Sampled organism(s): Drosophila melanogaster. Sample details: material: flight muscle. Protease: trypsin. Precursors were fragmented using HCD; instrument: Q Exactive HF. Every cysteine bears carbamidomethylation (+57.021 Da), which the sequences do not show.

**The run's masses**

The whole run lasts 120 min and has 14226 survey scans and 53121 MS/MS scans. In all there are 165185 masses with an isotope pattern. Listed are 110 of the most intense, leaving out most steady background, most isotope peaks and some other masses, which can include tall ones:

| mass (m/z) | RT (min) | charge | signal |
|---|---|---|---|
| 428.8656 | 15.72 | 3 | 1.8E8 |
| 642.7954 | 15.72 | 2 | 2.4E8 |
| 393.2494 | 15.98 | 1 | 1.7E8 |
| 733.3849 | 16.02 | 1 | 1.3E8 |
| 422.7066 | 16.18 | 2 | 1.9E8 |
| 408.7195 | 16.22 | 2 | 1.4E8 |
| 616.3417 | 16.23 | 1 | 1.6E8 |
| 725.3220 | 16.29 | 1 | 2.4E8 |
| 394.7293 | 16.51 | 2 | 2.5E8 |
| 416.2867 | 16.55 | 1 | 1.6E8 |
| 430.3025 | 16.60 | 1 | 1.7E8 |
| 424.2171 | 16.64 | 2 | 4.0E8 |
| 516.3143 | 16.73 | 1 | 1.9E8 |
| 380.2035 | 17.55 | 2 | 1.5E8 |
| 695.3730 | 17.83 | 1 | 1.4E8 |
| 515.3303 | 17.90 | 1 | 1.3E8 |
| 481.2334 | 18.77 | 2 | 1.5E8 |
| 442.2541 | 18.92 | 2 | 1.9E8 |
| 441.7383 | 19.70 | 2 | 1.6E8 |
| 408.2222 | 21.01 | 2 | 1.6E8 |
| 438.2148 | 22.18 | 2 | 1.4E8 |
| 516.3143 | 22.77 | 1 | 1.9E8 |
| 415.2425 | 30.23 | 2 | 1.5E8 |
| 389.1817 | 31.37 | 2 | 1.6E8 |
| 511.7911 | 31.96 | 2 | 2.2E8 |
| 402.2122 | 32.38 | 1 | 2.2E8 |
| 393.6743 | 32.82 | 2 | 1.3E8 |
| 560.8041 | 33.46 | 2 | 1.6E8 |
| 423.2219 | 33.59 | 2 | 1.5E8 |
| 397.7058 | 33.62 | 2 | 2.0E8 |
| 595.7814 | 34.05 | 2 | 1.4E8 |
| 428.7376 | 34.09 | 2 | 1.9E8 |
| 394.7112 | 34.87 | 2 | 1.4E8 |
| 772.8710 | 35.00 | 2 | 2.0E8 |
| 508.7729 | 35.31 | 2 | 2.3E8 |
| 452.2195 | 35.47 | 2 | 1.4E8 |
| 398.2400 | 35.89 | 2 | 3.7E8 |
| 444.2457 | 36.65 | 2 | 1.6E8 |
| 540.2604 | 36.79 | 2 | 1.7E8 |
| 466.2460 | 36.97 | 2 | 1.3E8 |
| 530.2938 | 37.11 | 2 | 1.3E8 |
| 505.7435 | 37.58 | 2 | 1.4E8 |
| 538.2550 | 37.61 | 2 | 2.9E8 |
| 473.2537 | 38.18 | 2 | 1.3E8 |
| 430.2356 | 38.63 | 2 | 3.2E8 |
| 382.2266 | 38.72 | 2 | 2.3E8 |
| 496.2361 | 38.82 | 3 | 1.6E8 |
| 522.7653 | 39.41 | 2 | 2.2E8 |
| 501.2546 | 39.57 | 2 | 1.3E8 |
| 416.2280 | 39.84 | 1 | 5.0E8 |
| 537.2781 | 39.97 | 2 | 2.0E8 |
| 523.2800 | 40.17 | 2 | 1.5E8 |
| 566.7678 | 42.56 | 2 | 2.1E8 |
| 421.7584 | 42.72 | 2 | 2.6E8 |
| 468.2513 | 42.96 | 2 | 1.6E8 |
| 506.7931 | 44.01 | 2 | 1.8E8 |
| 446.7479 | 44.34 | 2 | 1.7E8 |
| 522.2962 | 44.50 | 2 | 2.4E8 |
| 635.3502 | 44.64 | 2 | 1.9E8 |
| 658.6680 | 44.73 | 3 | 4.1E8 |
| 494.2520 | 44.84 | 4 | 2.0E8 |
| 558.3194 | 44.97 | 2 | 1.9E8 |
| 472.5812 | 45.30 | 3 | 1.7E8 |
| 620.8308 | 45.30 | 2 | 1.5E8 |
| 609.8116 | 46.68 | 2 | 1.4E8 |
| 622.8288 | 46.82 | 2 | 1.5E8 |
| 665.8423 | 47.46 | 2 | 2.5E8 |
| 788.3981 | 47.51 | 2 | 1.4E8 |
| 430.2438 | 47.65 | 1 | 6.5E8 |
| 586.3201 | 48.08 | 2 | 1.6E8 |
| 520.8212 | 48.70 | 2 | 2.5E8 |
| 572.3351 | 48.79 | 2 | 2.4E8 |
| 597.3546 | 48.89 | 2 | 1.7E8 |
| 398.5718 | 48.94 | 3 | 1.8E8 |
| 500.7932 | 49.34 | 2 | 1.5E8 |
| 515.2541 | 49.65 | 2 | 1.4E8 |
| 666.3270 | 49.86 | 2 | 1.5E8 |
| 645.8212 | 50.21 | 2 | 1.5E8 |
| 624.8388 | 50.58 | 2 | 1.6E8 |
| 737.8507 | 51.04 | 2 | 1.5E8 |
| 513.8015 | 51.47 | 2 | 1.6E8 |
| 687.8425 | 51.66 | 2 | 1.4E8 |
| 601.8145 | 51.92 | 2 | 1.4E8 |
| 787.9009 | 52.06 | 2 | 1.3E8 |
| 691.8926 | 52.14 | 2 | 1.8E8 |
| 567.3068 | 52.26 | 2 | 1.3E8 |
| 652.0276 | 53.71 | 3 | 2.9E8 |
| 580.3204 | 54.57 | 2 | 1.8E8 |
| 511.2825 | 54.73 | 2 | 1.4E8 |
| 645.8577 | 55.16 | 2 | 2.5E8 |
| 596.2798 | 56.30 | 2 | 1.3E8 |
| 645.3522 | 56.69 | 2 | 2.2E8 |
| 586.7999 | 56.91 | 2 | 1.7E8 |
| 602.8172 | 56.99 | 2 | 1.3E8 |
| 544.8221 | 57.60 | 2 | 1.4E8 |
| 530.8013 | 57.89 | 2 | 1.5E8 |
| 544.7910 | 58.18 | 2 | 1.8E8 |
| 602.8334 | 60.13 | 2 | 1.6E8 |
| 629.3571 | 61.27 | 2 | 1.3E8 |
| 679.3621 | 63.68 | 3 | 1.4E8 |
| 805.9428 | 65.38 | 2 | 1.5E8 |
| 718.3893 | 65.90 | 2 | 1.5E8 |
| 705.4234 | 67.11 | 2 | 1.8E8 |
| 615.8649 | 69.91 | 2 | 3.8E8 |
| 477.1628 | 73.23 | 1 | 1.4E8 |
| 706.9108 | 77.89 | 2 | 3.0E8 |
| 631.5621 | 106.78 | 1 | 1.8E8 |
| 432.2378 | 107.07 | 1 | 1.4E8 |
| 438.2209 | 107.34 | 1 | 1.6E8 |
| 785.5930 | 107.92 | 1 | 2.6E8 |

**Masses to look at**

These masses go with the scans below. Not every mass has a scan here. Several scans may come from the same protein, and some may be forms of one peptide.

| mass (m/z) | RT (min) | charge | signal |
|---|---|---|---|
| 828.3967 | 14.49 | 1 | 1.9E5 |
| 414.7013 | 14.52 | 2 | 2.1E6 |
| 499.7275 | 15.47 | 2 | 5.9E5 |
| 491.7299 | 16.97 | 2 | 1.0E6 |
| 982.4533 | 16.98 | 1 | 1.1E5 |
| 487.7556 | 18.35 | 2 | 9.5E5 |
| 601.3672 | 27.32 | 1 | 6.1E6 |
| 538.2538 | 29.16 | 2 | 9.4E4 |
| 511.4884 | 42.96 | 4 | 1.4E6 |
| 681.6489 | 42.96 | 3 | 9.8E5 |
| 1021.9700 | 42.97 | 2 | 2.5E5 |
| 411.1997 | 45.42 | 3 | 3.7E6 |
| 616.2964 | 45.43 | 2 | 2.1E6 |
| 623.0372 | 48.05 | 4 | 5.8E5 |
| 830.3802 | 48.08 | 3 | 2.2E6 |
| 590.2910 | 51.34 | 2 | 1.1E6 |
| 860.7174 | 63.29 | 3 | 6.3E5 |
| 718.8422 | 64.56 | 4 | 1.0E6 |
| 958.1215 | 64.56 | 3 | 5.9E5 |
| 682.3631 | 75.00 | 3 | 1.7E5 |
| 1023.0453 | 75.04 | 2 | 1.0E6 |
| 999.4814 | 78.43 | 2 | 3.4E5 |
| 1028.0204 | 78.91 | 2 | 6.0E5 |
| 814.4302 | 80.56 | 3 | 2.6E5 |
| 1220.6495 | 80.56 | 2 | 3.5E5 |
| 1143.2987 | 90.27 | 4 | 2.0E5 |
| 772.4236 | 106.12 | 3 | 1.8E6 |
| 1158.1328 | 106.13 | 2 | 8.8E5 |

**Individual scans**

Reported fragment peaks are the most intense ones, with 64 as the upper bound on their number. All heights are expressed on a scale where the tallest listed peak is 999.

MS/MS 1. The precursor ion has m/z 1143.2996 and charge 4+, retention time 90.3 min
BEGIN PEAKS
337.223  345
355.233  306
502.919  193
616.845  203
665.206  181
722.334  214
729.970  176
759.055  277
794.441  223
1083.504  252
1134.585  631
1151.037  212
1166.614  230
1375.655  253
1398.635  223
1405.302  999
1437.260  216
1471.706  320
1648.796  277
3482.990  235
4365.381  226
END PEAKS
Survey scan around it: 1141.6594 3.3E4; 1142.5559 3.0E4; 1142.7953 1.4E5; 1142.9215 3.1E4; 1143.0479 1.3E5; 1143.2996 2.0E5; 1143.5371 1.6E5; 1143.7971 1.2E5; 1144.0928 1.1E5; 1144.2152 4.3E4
Sequence: QIIPYNMEHNAEADACDLLIEIDHLHLLSDFVDESAYPR at M+3
Chance of being right: 55%
Competing matches: something else (45%)
Protein: 26S proteasome non-ATPase regulatory subunit 2 (Rpn1, Q9VW54), if the peptide is right
Marked peaks: 337.223: b3-H2O; 355.233: b3; 722.334: y6; 1083.504: y9; 1398.635: y12; 1648.796: y14

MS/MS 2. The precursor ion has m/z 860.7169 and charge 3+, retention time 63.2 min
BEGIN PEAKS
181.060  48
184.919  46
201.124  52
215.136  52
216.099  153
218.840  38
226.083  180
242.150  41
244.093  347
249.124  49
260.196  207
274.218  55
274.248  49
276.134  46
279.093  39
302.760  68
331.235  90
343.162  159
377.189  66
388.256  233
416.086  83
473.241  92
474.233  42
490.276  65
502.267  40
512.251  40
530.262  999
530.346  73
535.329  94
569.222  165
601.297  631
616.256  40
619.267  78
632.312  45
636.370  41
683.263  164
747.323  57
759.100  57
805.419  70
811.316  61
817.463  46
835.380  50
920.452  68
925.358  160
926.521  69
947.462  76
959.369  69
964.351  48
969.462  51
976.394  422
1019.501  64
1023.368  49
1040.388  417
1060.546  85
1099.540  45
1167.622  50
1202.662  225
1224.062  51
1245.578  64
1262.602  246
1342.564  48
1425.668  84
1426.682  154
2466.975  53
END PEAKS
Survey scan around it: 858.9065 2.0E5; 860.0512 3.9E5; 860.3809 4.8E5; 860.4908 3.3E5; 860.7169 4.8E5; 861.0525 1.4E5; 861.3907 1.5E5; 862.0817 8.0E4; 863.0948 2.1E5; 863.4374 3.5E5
Sequence: NEVDPAHALLSDYIDNQNSCM[Oxidation]R at M+2
Chance of being right: 99%
Protein: 26S proteasome non-ATPase regulatory subunit 2 (Rpn1, Q9VW54)
Marked peaks: 216.099: a2; 226.083: b2-H2O; 244.093: b2; 343.162: b3; 474.233: b9²⁺; 490.276: int. PAHAL; 569.222: y4; 619.267: y5-CH4SO; 683.263: y5; 747.323: y6-CH4SO; 811.316: y6; 925.358: y7; 947.462: b9; 976.394: y8-CH4SO; 1023.368: y8-NH3; 1040.388: y8; 1060.546: b10; 1245.578: b12-NH3; 1262.602: b12; 1425.668: b13; 1426.682: b13 13C

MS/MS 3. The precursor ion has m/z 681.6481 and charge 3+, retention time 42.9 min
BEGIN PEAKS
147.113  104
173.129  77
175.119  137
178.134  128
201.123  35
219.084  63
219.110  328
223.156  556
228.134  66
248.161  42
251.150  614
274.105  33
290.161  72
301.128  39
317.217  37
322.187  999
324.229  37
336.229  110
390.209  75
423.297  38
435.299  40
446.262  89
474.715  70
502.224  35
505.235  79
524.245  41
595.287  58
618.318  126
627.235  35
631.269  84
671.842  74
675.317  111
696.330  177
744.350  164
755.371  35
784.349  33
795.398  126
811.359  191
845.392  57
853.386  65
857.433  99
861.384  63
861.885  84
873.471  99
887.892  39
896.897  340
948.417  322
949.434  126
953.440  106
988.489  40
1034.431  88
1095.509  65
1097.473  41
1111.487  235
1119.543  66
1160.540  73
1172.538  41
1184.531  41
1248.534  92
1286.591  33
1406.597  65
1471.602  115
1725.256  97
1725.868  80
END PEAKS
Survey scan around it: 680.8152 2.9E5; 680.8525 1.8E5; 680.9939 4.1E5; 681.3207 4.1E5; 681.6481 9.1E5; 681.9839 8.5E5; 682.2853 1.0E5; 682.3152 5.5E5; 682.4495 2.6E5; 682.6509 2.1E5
Sequence: HLSGEISAHYHDTTGDFR
Chance of being right: 99%
Protein: 26S proteasome non-ATPase regulatory subunit 2 (Rpn1, Q9VW54)
Marked peaks: 173.129: int. LS-CO; 175.119: y1; 201.123: int. LS; 219.110: y3²⁺; 223.156: a2; 251.150: b2; 274.105: int. SGE; 301.128: int. HY; 322.187: y2; 474.715: y8²⁺; 524.245: b5; 595.287: y5; 696.330: y6; 795.398: b8; 811.359: y7; 853.386: y15²⁺; 861.384: b16²⁺; 861.885: b16²⁺ 13C; 887.892: y16-H2O²⁺; 896.897: y16²⁺; 948.417: y8; 953.440: y17²⁺; 1095.509: b10; 1111.487: y9; 1248.534: y10; 1406.597: y12

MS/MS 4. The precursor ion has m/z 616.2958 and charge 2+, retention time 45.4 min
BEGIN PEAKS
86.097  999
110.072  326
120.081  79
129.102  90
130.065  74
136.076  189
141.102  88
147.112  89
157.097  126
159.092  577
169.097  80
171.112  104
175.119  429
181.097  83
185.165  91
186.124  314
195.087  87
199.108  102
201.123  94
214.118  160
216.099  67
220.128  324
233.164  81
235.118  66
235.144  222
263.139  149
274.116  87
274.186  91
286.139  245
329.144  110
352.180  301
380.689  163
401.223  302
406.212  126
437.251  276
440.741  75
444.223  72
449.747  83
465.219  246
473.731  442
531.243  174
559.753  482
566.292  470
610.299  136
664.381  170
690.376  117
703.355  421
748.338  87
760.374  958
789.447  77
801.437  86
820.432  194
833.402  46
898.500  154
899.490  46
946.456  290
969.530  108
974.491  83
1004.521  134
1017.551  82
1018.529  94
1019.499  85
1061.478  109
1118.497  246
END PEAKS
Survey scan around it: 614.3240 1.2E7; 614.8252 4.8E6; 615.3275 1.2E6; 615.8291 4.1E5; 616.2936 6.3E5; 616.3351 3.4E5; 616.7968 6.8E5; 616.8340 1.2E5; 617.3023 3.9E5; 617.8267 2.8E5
Sequence: IGDWGHEYVR
Chance of being right: 99%
Protein: 26S proteasome non-ATPase regulatory subunit 2 (Rpn1, Q9VW54)
Marked peaks: 86.097: immonium L/I; 110.072: immonium H; 136.076: immonium Y; 159.092: immonium W; 171.112: b2; 175.119: y1; 195.087: int. GH; 235.144: int. YV-CO; 263.139: int. YV; 274.186: y2; 286.139: b3; 352.180: y5²⁺; 380.689: y6²⁺; 437.251: y3; 465.219: y7-NH3²⁺; 473.731: y7²⁺; 531.243: y8²⁺; 559.753: y9²⁺; 566.292: y4; 703.355: y5; 760.374: y6; 946.456: y7; 1061.478: y8; 1118.497: y9

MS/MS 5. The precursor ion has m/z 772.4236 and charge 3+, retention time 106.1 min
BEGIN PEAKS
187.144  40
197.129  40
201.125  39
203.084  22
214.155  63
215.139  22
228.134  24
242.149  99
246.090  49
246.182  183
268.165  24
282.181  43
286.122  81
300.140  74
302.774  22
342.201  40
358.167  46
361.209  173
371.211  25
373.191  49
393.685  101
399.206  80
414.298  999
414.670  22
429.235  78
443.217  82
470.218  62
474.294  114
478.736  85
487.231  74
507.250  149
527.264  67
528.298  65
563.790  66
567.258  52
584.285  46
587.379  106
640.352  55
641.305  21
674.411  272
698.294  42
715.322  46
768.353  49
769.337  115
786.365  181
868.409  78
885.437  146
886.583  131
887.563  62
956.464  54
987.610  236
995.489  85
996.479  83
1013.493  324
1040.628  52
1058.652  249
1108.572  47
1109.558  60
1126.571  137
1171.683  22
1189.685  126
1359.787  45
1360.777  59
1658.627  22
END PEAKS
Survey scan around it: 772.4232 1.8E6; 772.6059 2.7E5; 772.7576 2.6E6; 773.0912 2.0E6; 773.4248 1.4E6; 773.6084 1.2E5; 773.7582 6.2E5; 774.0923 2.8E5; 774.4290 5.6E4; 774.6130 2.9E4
Sequence: QLMNPMAVAGLMATLVSLLDVK
Chance of being right: 99%
Protein: 26S proteasome non-ATPase regulatory subunit 2 (Rpn1, Q9VW54)
Marked peaks: 187.144: int. TL-CO; 197.129: int. TL-H2O; 201.125: int. SL; 203.084: int. MA; 214.155: a2; 215.139: int. TL; 228.134: int. VAG; 242.149: b2; 246.090: int. MN; 246.182: y2; 300.140: int. PMA; 342.201: int. LLD; 361.209: y3; 373.191: b3; 399.206: int. PMAV; 429.235: int. SLLD; 474.294: y4; 487.231: b4; 527.264: int. PMAVAG; 567.258: b5-NH3; 584.285: b5; 587.379: y5; 674.411: y6; 698.294: b6-NH3; 715.322: b6; 768.353: b7-H2O; 769.337: b7-NH3; 786.365: b7; 868.409: b8-NH3; 885.437: b8; 956.464: b9; 987.610: y9; 995.489: b10-H2O; 996.479: b10-NH3; 1013.493: b10; 1040.628: y10-H2O; 1058.652: y10; 1108.572: b11-H2O; 1109.558: b11-NH3; 1126.571: b11; 1171.683: y11-H2O; 1189.685: y11; 1359.787: y13

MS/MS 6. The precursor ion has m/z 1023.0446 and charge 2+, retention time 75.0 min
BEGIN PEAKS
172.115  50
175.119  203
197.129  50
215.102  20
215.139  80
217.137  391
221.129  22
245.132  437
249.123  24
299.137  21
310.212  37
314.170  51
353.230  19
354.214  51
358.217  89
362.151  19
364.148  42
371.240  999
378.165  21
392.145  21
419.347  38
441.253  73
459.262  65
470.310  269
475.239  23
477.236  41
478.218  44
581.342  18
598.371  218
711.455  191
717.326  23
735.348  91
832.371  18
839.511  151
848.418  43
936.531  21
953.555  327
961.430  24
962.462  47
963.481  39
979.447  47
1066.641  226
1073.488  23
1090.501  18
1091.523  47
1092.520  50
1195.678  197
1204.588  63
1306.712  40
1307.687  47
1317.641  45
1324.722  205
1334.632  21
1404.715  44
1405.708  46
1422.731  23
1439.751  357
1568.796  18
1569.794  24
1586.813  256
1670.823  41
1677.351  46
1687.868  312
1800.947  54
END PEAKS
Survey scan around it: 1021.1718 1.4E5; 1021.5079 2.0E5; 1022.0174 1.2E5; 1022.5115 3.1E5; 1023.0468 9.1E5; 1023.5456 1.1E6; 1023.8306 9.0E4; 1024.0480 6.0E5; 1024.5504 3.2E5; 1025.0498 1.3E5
Sequence: MLITFDEELNQLQVPVR
Chance of being right: 99%
Protein: 26S proteasome non-ATPase regulatory subunit 2 (Rpn1, Q9VW54)
Marked peaks: 175.119: y1; 197.129: int. VP; 215.139: int. IT; 217.137: a2; 221.129: int. TF-CO; 245.132: b2; 249.123: int. TF; 353.230: y3-H2O; 354.214: y3-NH3; 358.217: b3; 364.148: int. TFD; 371.240: y3; 392.145: int. FDE; 441.253: b4-H2O; 459.262: b4; 470.310: y4; 581.342: y5-NH3; 598.371: y5; 711.455: y6; 839.511: y7; 936.531: y8-NH3; 953.555: y8; 961.430: b8-H2O; 979.447: b8; 1066.641: y9; 1092.520: b9; 1195.678: y10; 1306.712: y11-H2O; 1307.687: y11-NH3; 1324.722: y11; 1334.632: b11; 1422.731: y12-NH3; 1439.751: y12; 1568.796: y13-H2O; 1569.794: y13-NH3; 1586.813: y13; 1687.868: y14; 1800.947: y15
Apparently also in the isolation window: VDVYYSLLENIGTVDTDK/2 at m/z 1022.51, with 215.102: b2; 314.170: b3; 477.236: b4; 478.218: y4; 735.348: y7; 1091.523: y10; 1404.715: y13

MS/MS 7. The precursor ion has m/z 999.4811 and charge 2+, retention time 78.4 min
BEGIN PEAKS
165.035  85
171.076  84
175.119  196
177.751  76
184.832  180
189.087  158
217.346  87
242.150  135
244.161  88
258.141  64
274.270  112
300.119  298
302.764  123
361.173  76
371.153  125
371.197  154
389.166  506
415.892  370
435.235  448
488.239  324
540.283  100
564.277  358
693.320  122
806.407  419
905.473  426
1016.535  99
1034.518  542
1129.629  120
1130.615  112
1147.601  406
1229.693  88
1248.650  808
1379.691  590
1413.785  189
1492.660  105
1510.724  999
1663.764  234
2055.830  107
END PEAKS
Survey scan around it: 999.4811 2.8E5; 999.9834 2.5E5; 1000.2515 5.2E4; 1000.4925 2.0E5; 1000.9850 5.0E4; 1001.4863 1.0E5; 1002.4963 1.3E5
Sequence: STEAVMMTLEVLEEPYR
Chance of being right: 99%
Protein: 26S proteasome non-ATPase regulatory subunit 2 (Rpn1, Q9VW54)
Marked peaks: 171.076: b2-H2O; 175.119: y1; 189.087: b2; 300.119: b3-H2O; 361.173: a4; 371.153: b4-H2O; 389.166: b4; 435.235: y3; 488.239: b5; 564.277: y4; 693.320: y5; 806.407: y6; 905.473: y7; 1034.518: y8; 1147.601: y9; 1248.650: y10; 1379.691: y11; 1510.724: y12

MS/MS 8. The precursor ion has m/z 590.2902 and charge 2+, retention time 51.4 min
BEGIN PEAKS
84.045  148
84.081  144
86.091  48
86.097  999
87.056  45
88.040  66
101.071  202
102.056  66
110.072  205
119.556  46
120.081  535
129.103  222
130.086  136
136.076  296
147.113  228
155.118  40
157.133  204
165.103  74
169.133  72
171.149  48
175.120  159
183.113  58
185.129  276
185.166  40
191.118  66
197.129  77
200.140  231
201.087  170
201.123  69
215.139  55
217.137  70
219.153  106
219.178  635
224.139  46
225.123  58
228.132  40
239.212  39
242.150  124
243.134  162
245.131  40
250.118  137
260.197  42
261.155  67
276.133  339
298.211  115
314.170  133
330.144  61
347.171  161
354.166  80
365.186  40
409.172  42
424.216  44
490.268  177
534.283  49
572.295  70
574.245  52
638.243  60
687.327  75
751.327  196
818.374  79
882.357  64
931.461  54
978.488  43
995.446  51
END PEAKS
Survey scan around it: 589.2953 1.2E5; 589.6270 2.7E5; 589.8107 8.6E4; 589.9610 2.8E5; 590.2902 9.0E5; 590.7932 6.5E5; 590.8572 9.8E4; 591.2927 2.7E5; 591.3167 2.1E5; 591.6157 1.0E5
Sequence: LALMLNDM[Oxidation]DK
Chance of being right: 99%
Protein: 26S proteasome non-ATPase regulatory subunit 2 (Rpn1, Q9VW54)
Marked peaks: 84.081: immonium K-NH3; 86.097: immonium L/I; 87.056: immonium N; 88.040: immonium D; 129.103: y1-H2O; 130.086: y1-NH3; 147.113: y1; 157.133: a2; 185.129: b2; 298.211: b3; 409.172: y3; 574.245: y5-CH4SO; 638.243: y5; 687.327: y6-CH4SO; 751.327: y6; 882.357: y7; 995.446: y8

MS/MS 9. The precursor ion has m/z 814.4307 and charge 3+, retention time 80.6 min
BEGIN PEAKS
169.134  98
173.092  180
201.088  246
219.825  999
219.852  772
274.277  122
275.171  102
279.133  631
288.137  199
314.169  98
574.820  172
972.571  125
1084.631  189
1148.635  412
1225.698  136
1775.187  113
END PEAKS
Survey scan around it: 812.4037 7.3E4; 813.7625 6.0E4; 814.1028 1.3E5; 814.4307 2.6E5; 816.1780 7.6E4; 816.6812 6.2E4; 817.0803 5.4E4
Sequence: AELATDEYLALTPVM[Oxidation]EGFVILK at M+2
Chance of being right: 60%
Competing matches: something else (40%)
Protein: 26S proteasome non-ATPase regulatory subunit 2 (Rpn1, Q9VW54), if the peptide is right
Marked peaks: 173.092: a2; 201.088: b2; 314.169: b3; 574.820: y10²⁺; 1148.635: y10

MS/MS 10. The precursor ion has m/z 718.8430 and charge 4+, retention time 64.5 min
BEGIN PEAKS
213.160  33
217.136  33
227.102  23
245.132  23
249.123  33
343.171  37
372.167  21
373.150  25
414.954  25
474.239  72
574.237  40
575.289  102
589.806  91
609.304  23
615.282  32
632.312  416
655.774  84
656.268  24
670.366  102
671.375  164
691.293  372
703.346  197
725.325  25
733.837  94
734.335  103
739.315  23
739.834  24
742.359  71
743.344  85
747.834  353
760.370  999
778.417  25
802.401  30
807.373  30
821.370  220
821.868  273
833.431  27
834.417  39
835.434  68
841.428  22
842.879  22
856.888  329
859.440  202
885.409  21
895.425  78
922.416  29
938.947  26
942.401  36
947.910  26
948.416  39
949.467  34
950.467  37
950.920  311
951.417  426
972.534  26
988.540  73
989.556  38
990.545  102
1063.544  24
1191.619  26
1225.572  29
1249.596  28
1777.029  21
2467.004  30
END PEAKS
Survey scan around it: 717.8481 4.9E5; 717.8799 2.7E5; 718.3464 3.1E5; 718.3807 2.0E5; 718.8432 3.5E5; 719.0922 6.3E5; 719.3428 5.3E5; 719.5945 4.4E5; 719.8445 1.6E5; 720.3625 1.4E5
Sequence: FSHDSDAEVAHNAIFAMGLVGAGTNNAR
Chance of being right: 99%
Protein: 26S proteasome non-ATPase regulatory subunit 2 (Rpn1, Q9VW54)
Marked peaks: 213.160: int. LV; 343.171: y3-NH3; 372.167: b3; 474.239: y4; 575.289: y5; 632.312: y6; 655.774: b12²⁺; 691.293: b13²⁺; 703.346: y7; 739.315: b14-NH3²⁺; 742.359: y8-H2O; 743.344: y8-NH3; 747.834: b14²⁺; 760.370: y8; 821.370: b15²⁺; 821.868: b15²⁺ 13C; 841.428: y9-H2O; 856.888: b16²⁺; 859.440: y9; 922.416: b17²⁺; 942.401: b18-NH3²⁺; 950.920: b18²⁺; 951.417: b18²⁺ 13C

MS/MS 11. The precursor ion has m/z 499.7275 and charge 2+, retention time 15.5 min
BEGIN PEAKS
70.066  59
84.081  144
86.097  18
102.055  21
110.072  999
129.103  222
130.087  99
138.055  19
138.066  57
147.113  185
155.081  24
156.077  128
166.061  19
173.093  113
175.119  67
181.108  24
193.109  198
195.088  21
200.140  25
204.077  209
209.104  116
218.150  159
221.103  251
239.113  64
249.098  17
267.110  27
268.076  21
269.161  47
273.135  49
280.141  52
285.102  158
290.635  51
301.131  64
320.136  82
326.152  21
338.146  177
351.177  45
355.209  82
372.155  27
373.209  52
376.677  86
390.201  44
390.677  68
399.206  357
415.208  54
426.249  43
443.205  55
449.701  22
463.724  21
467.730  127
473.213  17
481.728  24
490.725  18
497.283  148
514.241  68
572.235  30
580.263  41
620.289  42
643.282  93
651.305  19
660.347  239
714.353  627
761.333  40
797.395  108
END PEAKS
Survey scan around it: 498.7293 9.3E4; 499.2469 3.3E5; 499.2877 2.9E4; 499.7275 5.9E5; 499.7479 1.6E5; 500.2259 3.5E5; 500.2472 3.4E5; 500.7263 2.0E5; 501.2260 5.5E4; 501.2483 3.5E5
Sequence: HM[Oxidation]PNEQAR
Chance of being right: 75%
Competing matches: something else (25%)
Protein: 26S proteasome non-ATPase regulatory subunit 2 (Rpn1, Q9VW54), if the peptide is right
Marked peaks: 70.066: immonium P; 102.055: immonium E; 110.072: immonium H; 175.119: y1; 221.103: b2-CH4SO; 285.102: b2; 467.730: p-CH4SO²⁺; 490.725: p-H2O²⁺; 714.353: y6; 797.395: y7-CH4SO
Apparently also in the isolation window: AEHYAAHAK/2 at m/z 499.25, with 147.113: y1; 218.150: y2; 338.146: b3; 355.209: y3; 426.249: y4; 497.283: y5; 643.282: b6; 660.347: y6

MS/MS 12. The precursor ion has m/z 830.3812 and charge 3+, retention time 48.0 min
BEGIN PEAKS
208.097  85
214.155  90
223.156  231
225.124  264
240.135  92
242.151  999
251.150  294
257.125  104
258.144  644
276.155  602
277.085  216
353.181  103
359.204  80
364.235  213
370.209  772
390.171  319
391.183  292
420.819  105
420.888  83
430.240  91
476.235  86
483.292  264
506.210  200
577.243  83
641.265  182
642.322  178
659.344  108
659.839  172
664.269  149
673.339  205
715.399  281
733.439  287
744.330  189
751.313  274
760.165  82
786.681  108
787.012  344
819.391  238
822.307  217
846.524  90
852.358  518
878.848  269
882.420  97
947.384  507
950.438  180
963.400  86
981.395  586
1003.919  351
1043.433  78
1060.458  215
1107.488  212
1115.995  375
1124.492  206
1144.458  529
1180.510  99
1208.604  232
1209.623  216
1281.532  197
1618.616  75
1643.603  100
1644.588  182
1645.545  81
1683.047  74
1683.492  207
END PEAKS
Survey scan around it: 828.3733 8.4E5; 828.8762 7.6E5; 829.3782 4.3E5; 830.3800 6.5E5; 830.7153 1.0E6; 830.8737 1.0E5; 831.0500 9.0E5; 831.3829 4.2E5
Sequence: IQQLLHICSDHYETSSADDEK
Chance of being right: 99%
Protein: 26S proteasome non-ATPase regulatory subunit 2 (Rpn1, Q9VW54)
Marked peaks: 214.155: a2; 223.156: int. LH-CO; 225.124: b2-NH3; 242.151: b2; 251.150: int. LH; 257.125: int. QQ; 258.144: y2-H2O; 276.155: y2; 353.181: b3-NH3; 364.235: int. LLH; 370.209: b3; 391.183: y3; 483.292: b4; 506.210: y4; 577.243: y5; 641.265: y11²⁺; 664.269: y6; 673.339: b11²⁺; 733.439: b6; 751.313: y7; 819.391: b13²⁺; 822.307: y14²⁺; 846.524: b7; 852.358: y8; 878.848: y15²⁺; 947.384: y16²⁺; 963.400: y9-H2O; 981.395: y9; 1003.919: y17²⁺; 1060.458: y18²⁺; 1107.488: b19²⁺; 1115.995: y19-NH3²⁺; 1124.492: y19²⁺; 1144.458: y10; 1208.604: b10; 1281.532: y11; 1643.603: y14

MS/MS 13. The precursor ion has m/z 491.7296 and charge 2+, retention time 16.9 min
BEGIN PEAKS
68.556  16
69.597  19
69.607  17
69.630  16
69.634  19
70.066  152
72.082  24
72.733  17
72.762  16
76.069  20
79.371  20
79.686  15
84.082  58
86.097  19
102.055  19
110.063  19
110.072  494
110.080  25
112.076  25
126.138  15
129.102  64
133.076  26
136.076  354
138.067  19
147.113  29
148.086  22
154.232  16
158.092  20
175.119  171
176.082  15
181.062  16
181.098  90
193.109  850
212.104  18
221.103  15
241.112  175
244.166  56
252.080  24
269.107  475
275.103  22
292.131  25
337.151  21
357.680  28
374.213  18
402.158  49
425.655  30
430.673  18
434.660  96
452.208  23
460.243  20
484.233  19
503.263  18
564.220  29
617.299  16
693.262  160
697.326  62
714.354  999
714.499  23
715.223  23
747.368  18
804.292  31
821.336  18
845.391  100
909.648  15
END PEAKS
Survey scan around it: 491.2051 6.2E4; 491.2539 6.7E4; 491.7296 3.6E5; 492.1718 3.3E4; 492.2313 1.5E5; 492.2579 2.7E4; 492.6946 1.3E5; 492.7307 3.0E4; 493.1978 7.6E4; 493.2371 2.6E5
Sequence: HMPNEQAR
Chance of being right: 99%
Protein: 26S proteasome non-ATPase regulatory subunit 2 (Rpn1, Q9VW54)
Marked peaks: 70.066: immonium P; 102.055: immonium E; 110.072: immonium H; 158.092: y1-NH3; 175.119: y1; 212.104: int. PN; 241.112: a2; 269.107: b2; 357.680: y6²⁺; 374.213: y3; 503.263: y4; 617.299: y5; 697.326: y6-NH3; 714.354: y6; 845.391: y7

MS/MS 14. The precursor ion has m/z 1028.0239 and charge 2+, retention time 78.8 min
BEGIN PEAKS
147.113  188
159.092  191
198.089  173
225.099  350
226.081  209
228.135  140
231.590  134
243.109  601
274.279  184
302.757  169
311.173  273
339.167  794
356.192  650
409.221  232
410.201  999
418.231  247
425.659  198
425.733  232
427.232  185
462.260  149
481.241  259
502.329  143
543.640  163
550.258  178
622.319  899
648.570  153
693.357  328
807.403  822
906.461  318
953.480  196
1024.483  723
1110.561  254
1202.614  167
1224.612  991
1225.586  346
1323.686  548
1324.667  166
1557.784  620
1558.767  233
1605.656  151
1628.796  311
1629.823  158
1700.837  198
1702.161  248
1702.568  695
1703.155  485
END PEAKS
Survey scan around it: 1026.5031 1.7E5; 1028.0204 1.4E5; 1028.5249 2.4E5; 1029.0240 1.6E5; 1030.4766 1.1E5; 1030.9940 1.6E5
Sequence: QNLAASFVNGFVNAGFGVDK
Chance of being right: 99%
Protein: 26S proteasome non-ATPase regulatory subunit 2 (Rpn1, Q9VW54)
Marked peaks: 147.113: y1; 225.099: b2-H2O; 226.081: b2-NH3; 228.135: int. NL; 243.109: b2; 339.167: b3-NH3; 356.192: b3; 409.221: b4-H2O; 410.201: b4-NH3; 418.231: y4; 427.232: b4; 481.241: b5-NH3; 622.319: y6; 693.357: y7; 807.403: y8; 906.461: y9; 1110.561: y11; 1224.612: y12; 1323.686: y13; 1557.784: y15; 1628.796: y16

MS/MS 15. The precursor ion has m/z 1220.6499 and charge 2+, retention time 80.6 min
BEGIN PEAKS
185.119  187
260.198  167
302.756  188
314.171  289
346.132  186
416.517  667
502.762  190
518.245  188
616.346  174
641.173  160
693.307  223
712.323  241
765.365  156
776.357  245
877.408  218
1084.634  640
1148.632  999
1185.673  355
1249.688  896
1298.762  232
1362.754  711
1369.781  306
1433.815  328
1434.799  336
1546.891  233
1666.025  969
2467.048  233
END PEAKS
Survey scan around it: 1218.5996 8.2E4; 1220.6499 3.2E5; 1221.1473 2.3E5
Sequence: AELATDEYLALTPVM[Oxidation]EGFVILK at M+1
Chance of being right: 90%
Protein: 26S proteasome non-ATPase regulatory subunit 2 (Rpn1, Q9VW54)
Marked peaks: 260.198: y2; 314.171: b3; 616.346: y11-H2O²⁺; 712.323: b7-H2O; 1084.634: y10-CH4SO; 1148.632: y10; 1249.688: y11; 1362.754: y12; 1433.815: y13; 1546.891: y14

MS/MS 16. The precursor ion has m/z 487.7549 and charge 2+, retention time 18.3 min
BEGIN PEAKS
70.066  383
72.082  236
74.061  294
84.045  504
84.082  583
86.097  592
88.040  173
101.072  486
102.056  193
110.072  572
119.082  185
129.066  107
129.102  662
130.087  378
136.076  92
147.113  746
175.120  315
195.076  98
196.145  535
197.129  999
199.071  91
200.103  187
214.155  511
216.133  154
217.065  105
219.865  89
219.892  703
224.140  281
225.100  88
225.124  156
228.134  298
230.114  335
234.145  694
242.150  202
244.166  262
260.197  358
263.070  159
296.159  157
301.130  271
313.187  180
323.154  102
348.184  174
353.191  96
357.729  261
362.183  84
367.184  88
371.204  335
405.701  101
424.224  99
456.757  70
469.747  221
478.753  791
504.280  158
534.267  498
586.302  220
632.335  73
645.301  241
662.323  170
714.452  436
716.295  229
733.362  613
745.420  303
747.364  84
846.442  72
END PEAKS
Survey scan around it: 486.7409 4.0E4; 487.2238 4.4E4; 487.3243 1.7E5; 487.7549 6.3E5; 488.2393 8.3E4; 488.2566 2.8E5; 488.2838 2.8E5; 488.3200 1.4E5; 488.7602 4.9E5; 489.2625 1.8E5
Sequence: QLAQYHSK
Chance of being right: 99%
Protein: 26S proteasome non-ATPase regulatory subunit 2 (Rpn1, Q9VW54)
Marked peaks: 84.045: immonium Q-NH3; 84.082: immonium K-NH3; 86.097: immonium L/I; 101.072: a1; 110.072: immonium H; 129.102: y1-H2O; 130.087: y1-NH3; 136.076: immonium Y; 147.113: y1; 200.103: int. AQ; 214.155: a2; 216.133: y2-H2O; 224.140: b2-H2O; 225.100: int. HS; 225.124: b2-NH3; 234.145: y2; 242.150: b2; 296.159: b3-NH3; 301.130: int. YH; 313.187: b3; 323.154: y5-NH3²⁺; 353.191: y3-H2O; 362.183: b6-H2O²⁺; 367.184: y6²⁺; 371.204: y3; 405.701: b7-H2O²⁺; 478.753: p-H2O²⁺; 534.267: y4; 586.302: b5-H2O; 645.301: y5-NH3; 662.323: y5; 733.362: y6; 846.442: y7

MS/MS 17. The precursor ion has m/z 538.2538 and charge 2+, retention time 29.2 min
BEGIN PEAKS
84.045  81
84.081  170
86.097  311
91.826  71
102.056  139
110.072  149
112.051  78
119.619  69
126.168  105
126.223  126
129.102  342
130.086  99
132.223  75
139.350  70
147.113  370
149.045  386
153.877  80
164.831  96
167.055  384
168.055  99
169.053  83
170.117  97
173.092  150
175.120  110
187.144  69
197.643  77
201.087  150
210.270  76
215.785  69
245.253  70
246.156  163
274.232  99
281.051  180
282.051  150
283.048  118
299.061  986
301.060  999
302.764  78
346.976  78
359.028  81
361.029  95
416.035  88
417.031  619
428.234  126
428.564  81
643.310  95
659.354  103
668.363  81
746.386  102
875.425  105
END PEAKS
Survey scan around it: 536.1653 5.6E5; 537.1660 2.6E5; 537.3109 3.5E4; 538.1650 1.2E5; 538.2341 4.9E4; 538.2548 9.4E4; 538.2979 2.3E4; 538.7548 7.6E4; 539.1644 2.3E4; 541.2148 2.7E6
Sequence: AEESANIDAR
Chance of being right: 90%
Protein: Bystin (bys, P51406)
Marked peaks: 84.045: immonium E-H2O; 86.097: immonium L/I; 102.056: immonium E; 173.092: a2; 175.120: y1; 201.087: b2; 246.156: y2; 659.354: y6; 746.386: y7; 875.425: y8

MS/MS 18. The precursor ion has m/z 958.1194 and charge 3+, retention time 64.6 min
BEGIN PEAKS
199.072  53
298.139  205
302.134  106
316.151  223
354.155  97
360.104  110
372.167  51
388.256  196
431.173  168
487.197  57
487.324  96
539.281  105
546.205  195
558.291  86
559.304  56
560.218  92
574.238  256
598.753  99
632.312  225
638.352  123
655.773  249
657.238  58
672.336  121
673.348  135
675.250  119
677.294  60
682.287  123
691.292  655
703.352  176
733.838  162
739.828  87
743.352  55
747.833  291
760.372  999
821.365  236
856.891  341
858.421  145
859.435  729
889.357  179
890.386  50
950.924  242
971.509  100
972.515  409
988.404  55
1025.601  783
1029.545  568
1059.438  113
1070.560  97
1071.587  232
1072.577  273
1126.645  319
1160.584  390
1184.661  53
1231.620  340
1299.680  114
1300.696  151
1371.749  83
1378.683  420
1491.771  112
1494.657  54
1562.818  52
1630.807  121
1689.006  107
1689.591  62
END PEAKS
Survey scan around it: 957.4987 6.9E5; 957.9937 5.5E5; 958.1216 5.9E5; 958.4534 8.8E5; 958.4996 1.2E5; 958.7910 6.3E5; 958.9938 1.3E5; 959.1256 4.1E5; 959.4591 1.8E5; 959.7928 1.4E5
The same neutral mass as scan 10, in a different charge state and at about the same time. Shared peaks include that scan's b14²⁺, b15²⁺, b16²⁺, b18²⁺, y6, y7, y8 and y9.
Sequence: FSHDSDAEVAHNAIFAMGLVGAGTNNAR
Chance of being right: 99%
Protein: 26S proteasome non-ATPase regulatory subunit 2 (Rpn1, Q9VW54)
Marked peaks: 354.155: b3-H2O; 372.167: b3; 487.197: b4; 598.753: b11²⁺; 632.312: y6; 655.773: b12²⁺; 682.287: b13-H2O²⁺; 691.292: b13²⁺; 703.352: y7; 743.352: y8-NH3; 747.833: b14²⁺; 760.372: y8; 821.365: b15²⁺; 856.891: b16²⁺; 859.435: y9; 950.924: b18²⁺; 972.515: y10; 988.404: b9; 1029.545: y11; 1059.438: b10; 1160.584: y12; 1231.620: y13; 1378.683: y14; 1491.771: y15; 1494.657: b14; 1562.818: y16

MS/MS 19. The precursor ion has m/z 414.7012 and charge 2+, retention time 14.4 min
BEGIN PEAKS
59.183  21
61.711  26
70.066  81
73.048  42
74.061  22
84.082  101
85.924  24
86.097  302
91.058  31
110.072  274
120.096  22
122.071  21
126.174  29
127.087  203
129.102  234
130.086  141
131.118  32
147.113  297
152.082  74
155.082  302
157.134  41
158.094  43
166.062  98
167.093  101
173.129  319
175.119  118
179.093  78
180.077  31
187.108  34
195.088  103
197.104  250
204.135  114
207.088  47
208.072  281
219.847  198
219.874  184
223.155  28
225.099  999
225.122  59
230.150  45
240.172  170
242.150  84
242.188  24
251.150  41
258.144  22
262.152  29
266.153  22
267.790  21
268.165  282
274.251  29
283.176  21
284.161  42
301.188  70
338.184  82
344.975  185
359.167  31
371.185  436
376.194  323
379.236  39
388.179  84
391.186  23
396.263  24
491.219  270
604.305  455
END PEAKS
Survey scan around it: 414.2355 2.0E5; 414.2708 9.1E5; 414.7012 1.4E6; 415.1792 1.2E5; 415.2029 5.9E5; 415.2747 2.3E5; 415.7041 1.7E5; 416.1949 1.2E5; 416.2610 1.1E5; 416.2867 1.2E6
Sequence: SHLDNSR
Chance of being right: 99%
Protein: 26S proteasome non-ATPase regulatory subunit 2 (Rpn1, Q9VW54)
Marked peaks: 86.097: immonium L/I; 110.072: immonium H; 158.094: y1-NH3; 175.119: y1; 197.104: a2; 207.088: b2-H2O; 223.155: int. HL-CO; 225.099: b2; 251.150: int. HL; 262.152: y2; 338.184: b3; 359.167: y3-NH3; 371.185: y6²⁺; 376.194: y3; 491.219: y4; 604.305: y5

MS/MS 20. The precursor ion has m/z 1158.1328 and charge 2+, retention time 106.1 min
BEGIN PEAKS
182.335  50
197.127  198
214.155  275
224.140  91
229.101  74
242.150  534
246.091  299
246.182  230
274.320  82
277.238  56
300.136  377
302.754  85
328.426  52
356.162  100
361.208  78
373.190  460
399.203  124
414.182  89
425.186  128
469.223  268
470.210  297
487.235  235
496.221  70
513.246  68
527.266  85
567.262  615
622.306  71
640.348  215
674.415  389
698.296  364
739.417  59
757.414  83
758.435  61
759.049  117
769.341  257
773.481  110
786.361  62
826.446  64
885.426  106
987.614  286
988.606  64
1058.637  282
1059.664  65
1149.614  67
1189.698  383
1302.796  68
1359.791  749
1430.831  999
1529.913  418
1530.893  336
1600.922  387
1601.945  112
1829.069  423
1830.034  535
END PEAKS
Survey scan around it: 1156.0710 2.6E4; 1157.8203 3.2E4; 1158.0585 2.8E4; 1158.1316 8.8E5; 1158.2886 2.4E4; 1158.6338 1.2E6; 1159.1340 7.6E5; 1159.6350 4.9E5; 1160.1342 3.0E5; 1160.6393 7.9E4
Same neutral mass as scan 5, in a different charge state and at about the same time. Recurring here: scan 5's b8, y2, y3, y6, y9, y10, y11 and y13.
Sequence: QLMNPMAVAGLMATLVSLLDVK
Chance of being right: 99%
Protein: 26S proteasome non-ATPase regulatory subunit 2 (Rpn1, Q9VW54)
Marked peaks: 214.155: a2; 224.140: b2-H2O; 229.101: int. PM; 242.150: b2; 246.091: int. MN; 246.182: y2; 300.136: int. PMA; 356.162: b3-NH3; 361.208: y3; 373.190: b3; 399.203: int. PMAV; 414.182: int. NPMA; 469.223: b4-H2O; 470.210: b4-NH3; 487.235: b4; 527.266: int. PMAVAG; 567.262: b5-NH3; 674.415: y6; 698.296: b6-NH3; 769.341: b7-NH3; 773.481: y7; 786.361: b7; 885.426: b8; 987.614: y9; 1058.637: y10; 1149.614: p-NH3²⁺; 1189.698: y11; 1302.796: y12; 1359.791: y13; 1430.831: y14; 1529.913: y15; 1600.922: y16

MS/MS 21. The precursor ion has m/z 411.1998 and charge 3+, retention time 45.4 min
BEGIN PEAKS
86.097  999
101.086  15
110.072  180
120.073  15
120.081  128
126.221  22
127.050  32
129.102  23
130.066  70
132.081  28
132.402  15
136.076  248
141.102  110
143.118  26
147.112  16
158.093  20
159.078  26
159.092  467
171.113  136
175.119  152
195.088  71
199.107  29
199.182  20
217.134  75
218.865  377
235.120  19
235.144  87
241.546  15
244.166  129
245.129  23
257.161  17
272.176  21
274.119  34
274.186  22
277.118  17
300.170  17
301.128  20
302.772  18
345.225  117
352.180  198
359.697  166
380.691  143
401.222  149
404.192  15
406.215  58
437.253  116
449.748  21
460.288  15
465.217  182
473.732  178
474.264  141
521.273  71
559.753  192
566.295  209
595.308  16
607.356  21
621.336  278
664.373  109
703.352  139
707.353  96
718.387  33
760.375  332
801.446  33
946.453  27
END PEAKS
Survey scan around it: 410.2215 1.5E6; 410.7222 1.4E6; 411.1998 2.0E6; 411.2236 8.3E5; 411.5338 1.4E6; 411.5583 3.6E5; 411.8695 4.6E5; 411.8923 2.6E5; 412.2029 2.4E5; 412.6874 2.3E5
Same neutral mass as scan 4, at another charge and at about the same time. Shared peaks include scan 4's y4, y5, y5²⁺, y6, y6²⁺, y7, y7²⁺ and y9²⁺.
Sequence: IGDWGHEYVR
Chance of being right: 99%
Protein: 26S proteasome non-ATPase regulatory subunit 2 (Rpn1, Q9VW54)
Marked peaks: 86.097: immonium L/I; 110.072: immonium H; 136.076: immonium Y; 143.118: a2; 158.093: y1-NH3; 159.092: immonium W; 171.113: b2; 175.119: y1; 195.088: int. GH; 257.161: y2-NH3; 274.186: y2; 352.180: y5²⁺; 380.691: y6²⁺; 437.253: y3; 465.217: y7-NH3²⁺; 473.732: y7²⁺; 559.753: y9²⁺; 566.295: y4; 703.352: y5; 760.375: y6; 946.453: y7
Apparently also in the isolation window: TPFELGR/2 at m/z 410.22, with 199.107: b2; 345.225: y3; 474.264: y4; 621.336: y5; 718.387: y6

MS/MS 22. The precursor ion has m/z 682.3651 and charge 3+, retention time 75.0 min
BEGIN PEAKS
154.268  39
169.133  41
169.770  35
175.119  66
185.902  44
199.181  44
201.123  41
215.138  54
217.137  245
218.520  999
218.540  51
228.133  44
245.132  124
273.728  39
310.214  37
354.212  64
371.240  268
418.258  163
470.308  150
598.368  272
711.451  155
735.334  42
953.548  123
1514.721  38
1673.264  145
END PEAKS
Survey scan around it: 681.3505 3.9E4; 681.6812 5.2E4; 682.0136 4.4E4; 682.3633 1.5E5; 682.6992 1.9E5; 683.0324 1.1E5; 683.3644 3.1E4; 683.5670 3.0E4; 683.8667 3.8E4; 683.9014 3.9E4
The same neutral mass as scan 6, in a different charge state and at about the same time. Recurring here: scan 6's b2, y1, y3, y4, y5, y6 and y8.
Sequence: MLITFDEELNQLQVPVR
Chance of being right: 90%
Protein: 26S proteasome non-ATPase regulatory subunit 2 (Rpn1, Q9VW54)
Marked peaks: 175.119: y1; 215.138: int. IT; 217.137: a2; 228.133: int. LN; 245.132: b2; 354.212: y3-NH3; 371.240: y3; 470.308: y4; 598.368: y5; 711.451: y6; 953.548: y8

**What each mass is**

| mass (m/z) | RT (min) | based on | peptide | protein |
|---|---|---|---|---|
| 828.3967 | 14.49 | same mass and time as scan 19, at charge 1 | SHLDNSR | Rpn1 |
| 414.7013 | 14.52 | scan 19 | SHLDNSR | Rpn1 |
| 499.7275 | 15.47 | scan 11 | HM[Oxidation]PNEQAR (uncertain) | Rpn1, if the peptide is right |
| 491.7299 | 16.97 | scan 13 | HMPNEQAR | Rpn1 |
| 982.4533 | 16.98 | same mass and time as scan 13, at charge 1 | HMPNEQAR | Rpn1 |
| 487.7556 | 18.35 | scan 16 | QLAQYHSK | Rpn1 |
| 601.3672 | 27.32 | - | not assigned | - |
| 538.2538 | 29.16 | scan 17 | AEESANIDAR | bys |
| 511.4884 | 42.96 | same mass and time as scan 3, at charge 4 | HLSGEISAHYHDTTGDFR | Rpn1 |
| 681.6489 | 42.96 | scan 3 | HLSGEISAHYHDTTGDFR | Rpn1 |
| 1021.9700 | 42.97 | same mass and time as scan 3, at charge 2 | HLSGEISAHYHDTTGDFR | Rpn1 |
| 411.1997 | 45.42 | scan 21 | IGDWGHEYVR | Rpn1 |
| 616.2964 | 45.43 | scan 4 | IGDWGHEYVR | Rpn1 |
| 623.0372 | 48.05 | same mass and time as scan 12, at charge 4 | IQQLLHICSDHYETSSADDEK | Rpn1 |
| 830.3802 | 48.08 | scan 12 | IQQLLHICSDHYETSSADDEK | Rpn1 |
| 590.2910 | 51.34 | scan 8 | LALMLNDM[Oxidation]DK | Rpn1 |
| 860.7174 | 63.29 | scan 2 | NEVDPAHALLSDYIDNQNSCM[Oxidation]R at M+2 | Rpn1 |
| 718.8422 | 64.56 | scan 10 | FSHDSDAEVAHNAIFAMGLVGAGTNNAR | Rpn1 |
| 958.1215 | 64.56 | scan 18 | FSHDSDAEVAHNAIFAMGLVGAGTNNAR | Rpn1 |
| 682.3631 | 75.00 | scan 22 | MLITFDEELNQLQVPVR | Rpn1 |
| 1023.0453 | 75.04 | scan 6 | MLITFDEELNQLQVPVR | Rpn1 |
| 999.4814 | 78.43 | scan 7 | STEAVMMTLEVLEEPYR | Rpn1 |
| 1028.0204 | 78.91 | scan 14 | QNLAASFVNGFVNAGFGVDK | Rpn1 |
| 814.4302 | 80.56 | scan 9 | AELATDEYLALTPVM[Oxidation]EGFVILK at M+2 (uncertain) | Rpn1, if the peptide is right |
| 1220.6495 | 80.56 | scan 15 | AELATDEYLALTPVM[Oxidation]EGFVILK at M+1 | Rpn1 |
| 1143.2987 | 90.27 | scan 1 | QIIPYNMEHNAEADACDLLIEIDHLHLLSDFVDESAYPR at M+3 (uncertain) | Rpn1, if the peptide is right |
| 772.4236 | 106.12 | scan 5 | QLMNPMAVAGLMATLVSLLDVK | Rpn1 |
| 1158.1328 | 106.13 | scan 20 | QLMNPMAVAGLMATLVSLLDVK | Rpn1 |

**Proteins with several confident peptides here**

- Scans 2, 3, 4, 5, 6, 7, 8, 10, 12, 13, 14, 15, 16, 18, 19, 20, 21 and 22: 14 peptides of 26S proteasome non-ATPase regulatory subunit 2 (Rpn1, Q9VW54). These scans cover residues 110-117, 150-177, 264-273, 347-353, 366-385, 453-474, 573-589, 610-630, 724-751, 758-765, 797-818, 840-856 and 891-912 of its 919 residues. Scans 1, 9 and 11 may belong here too.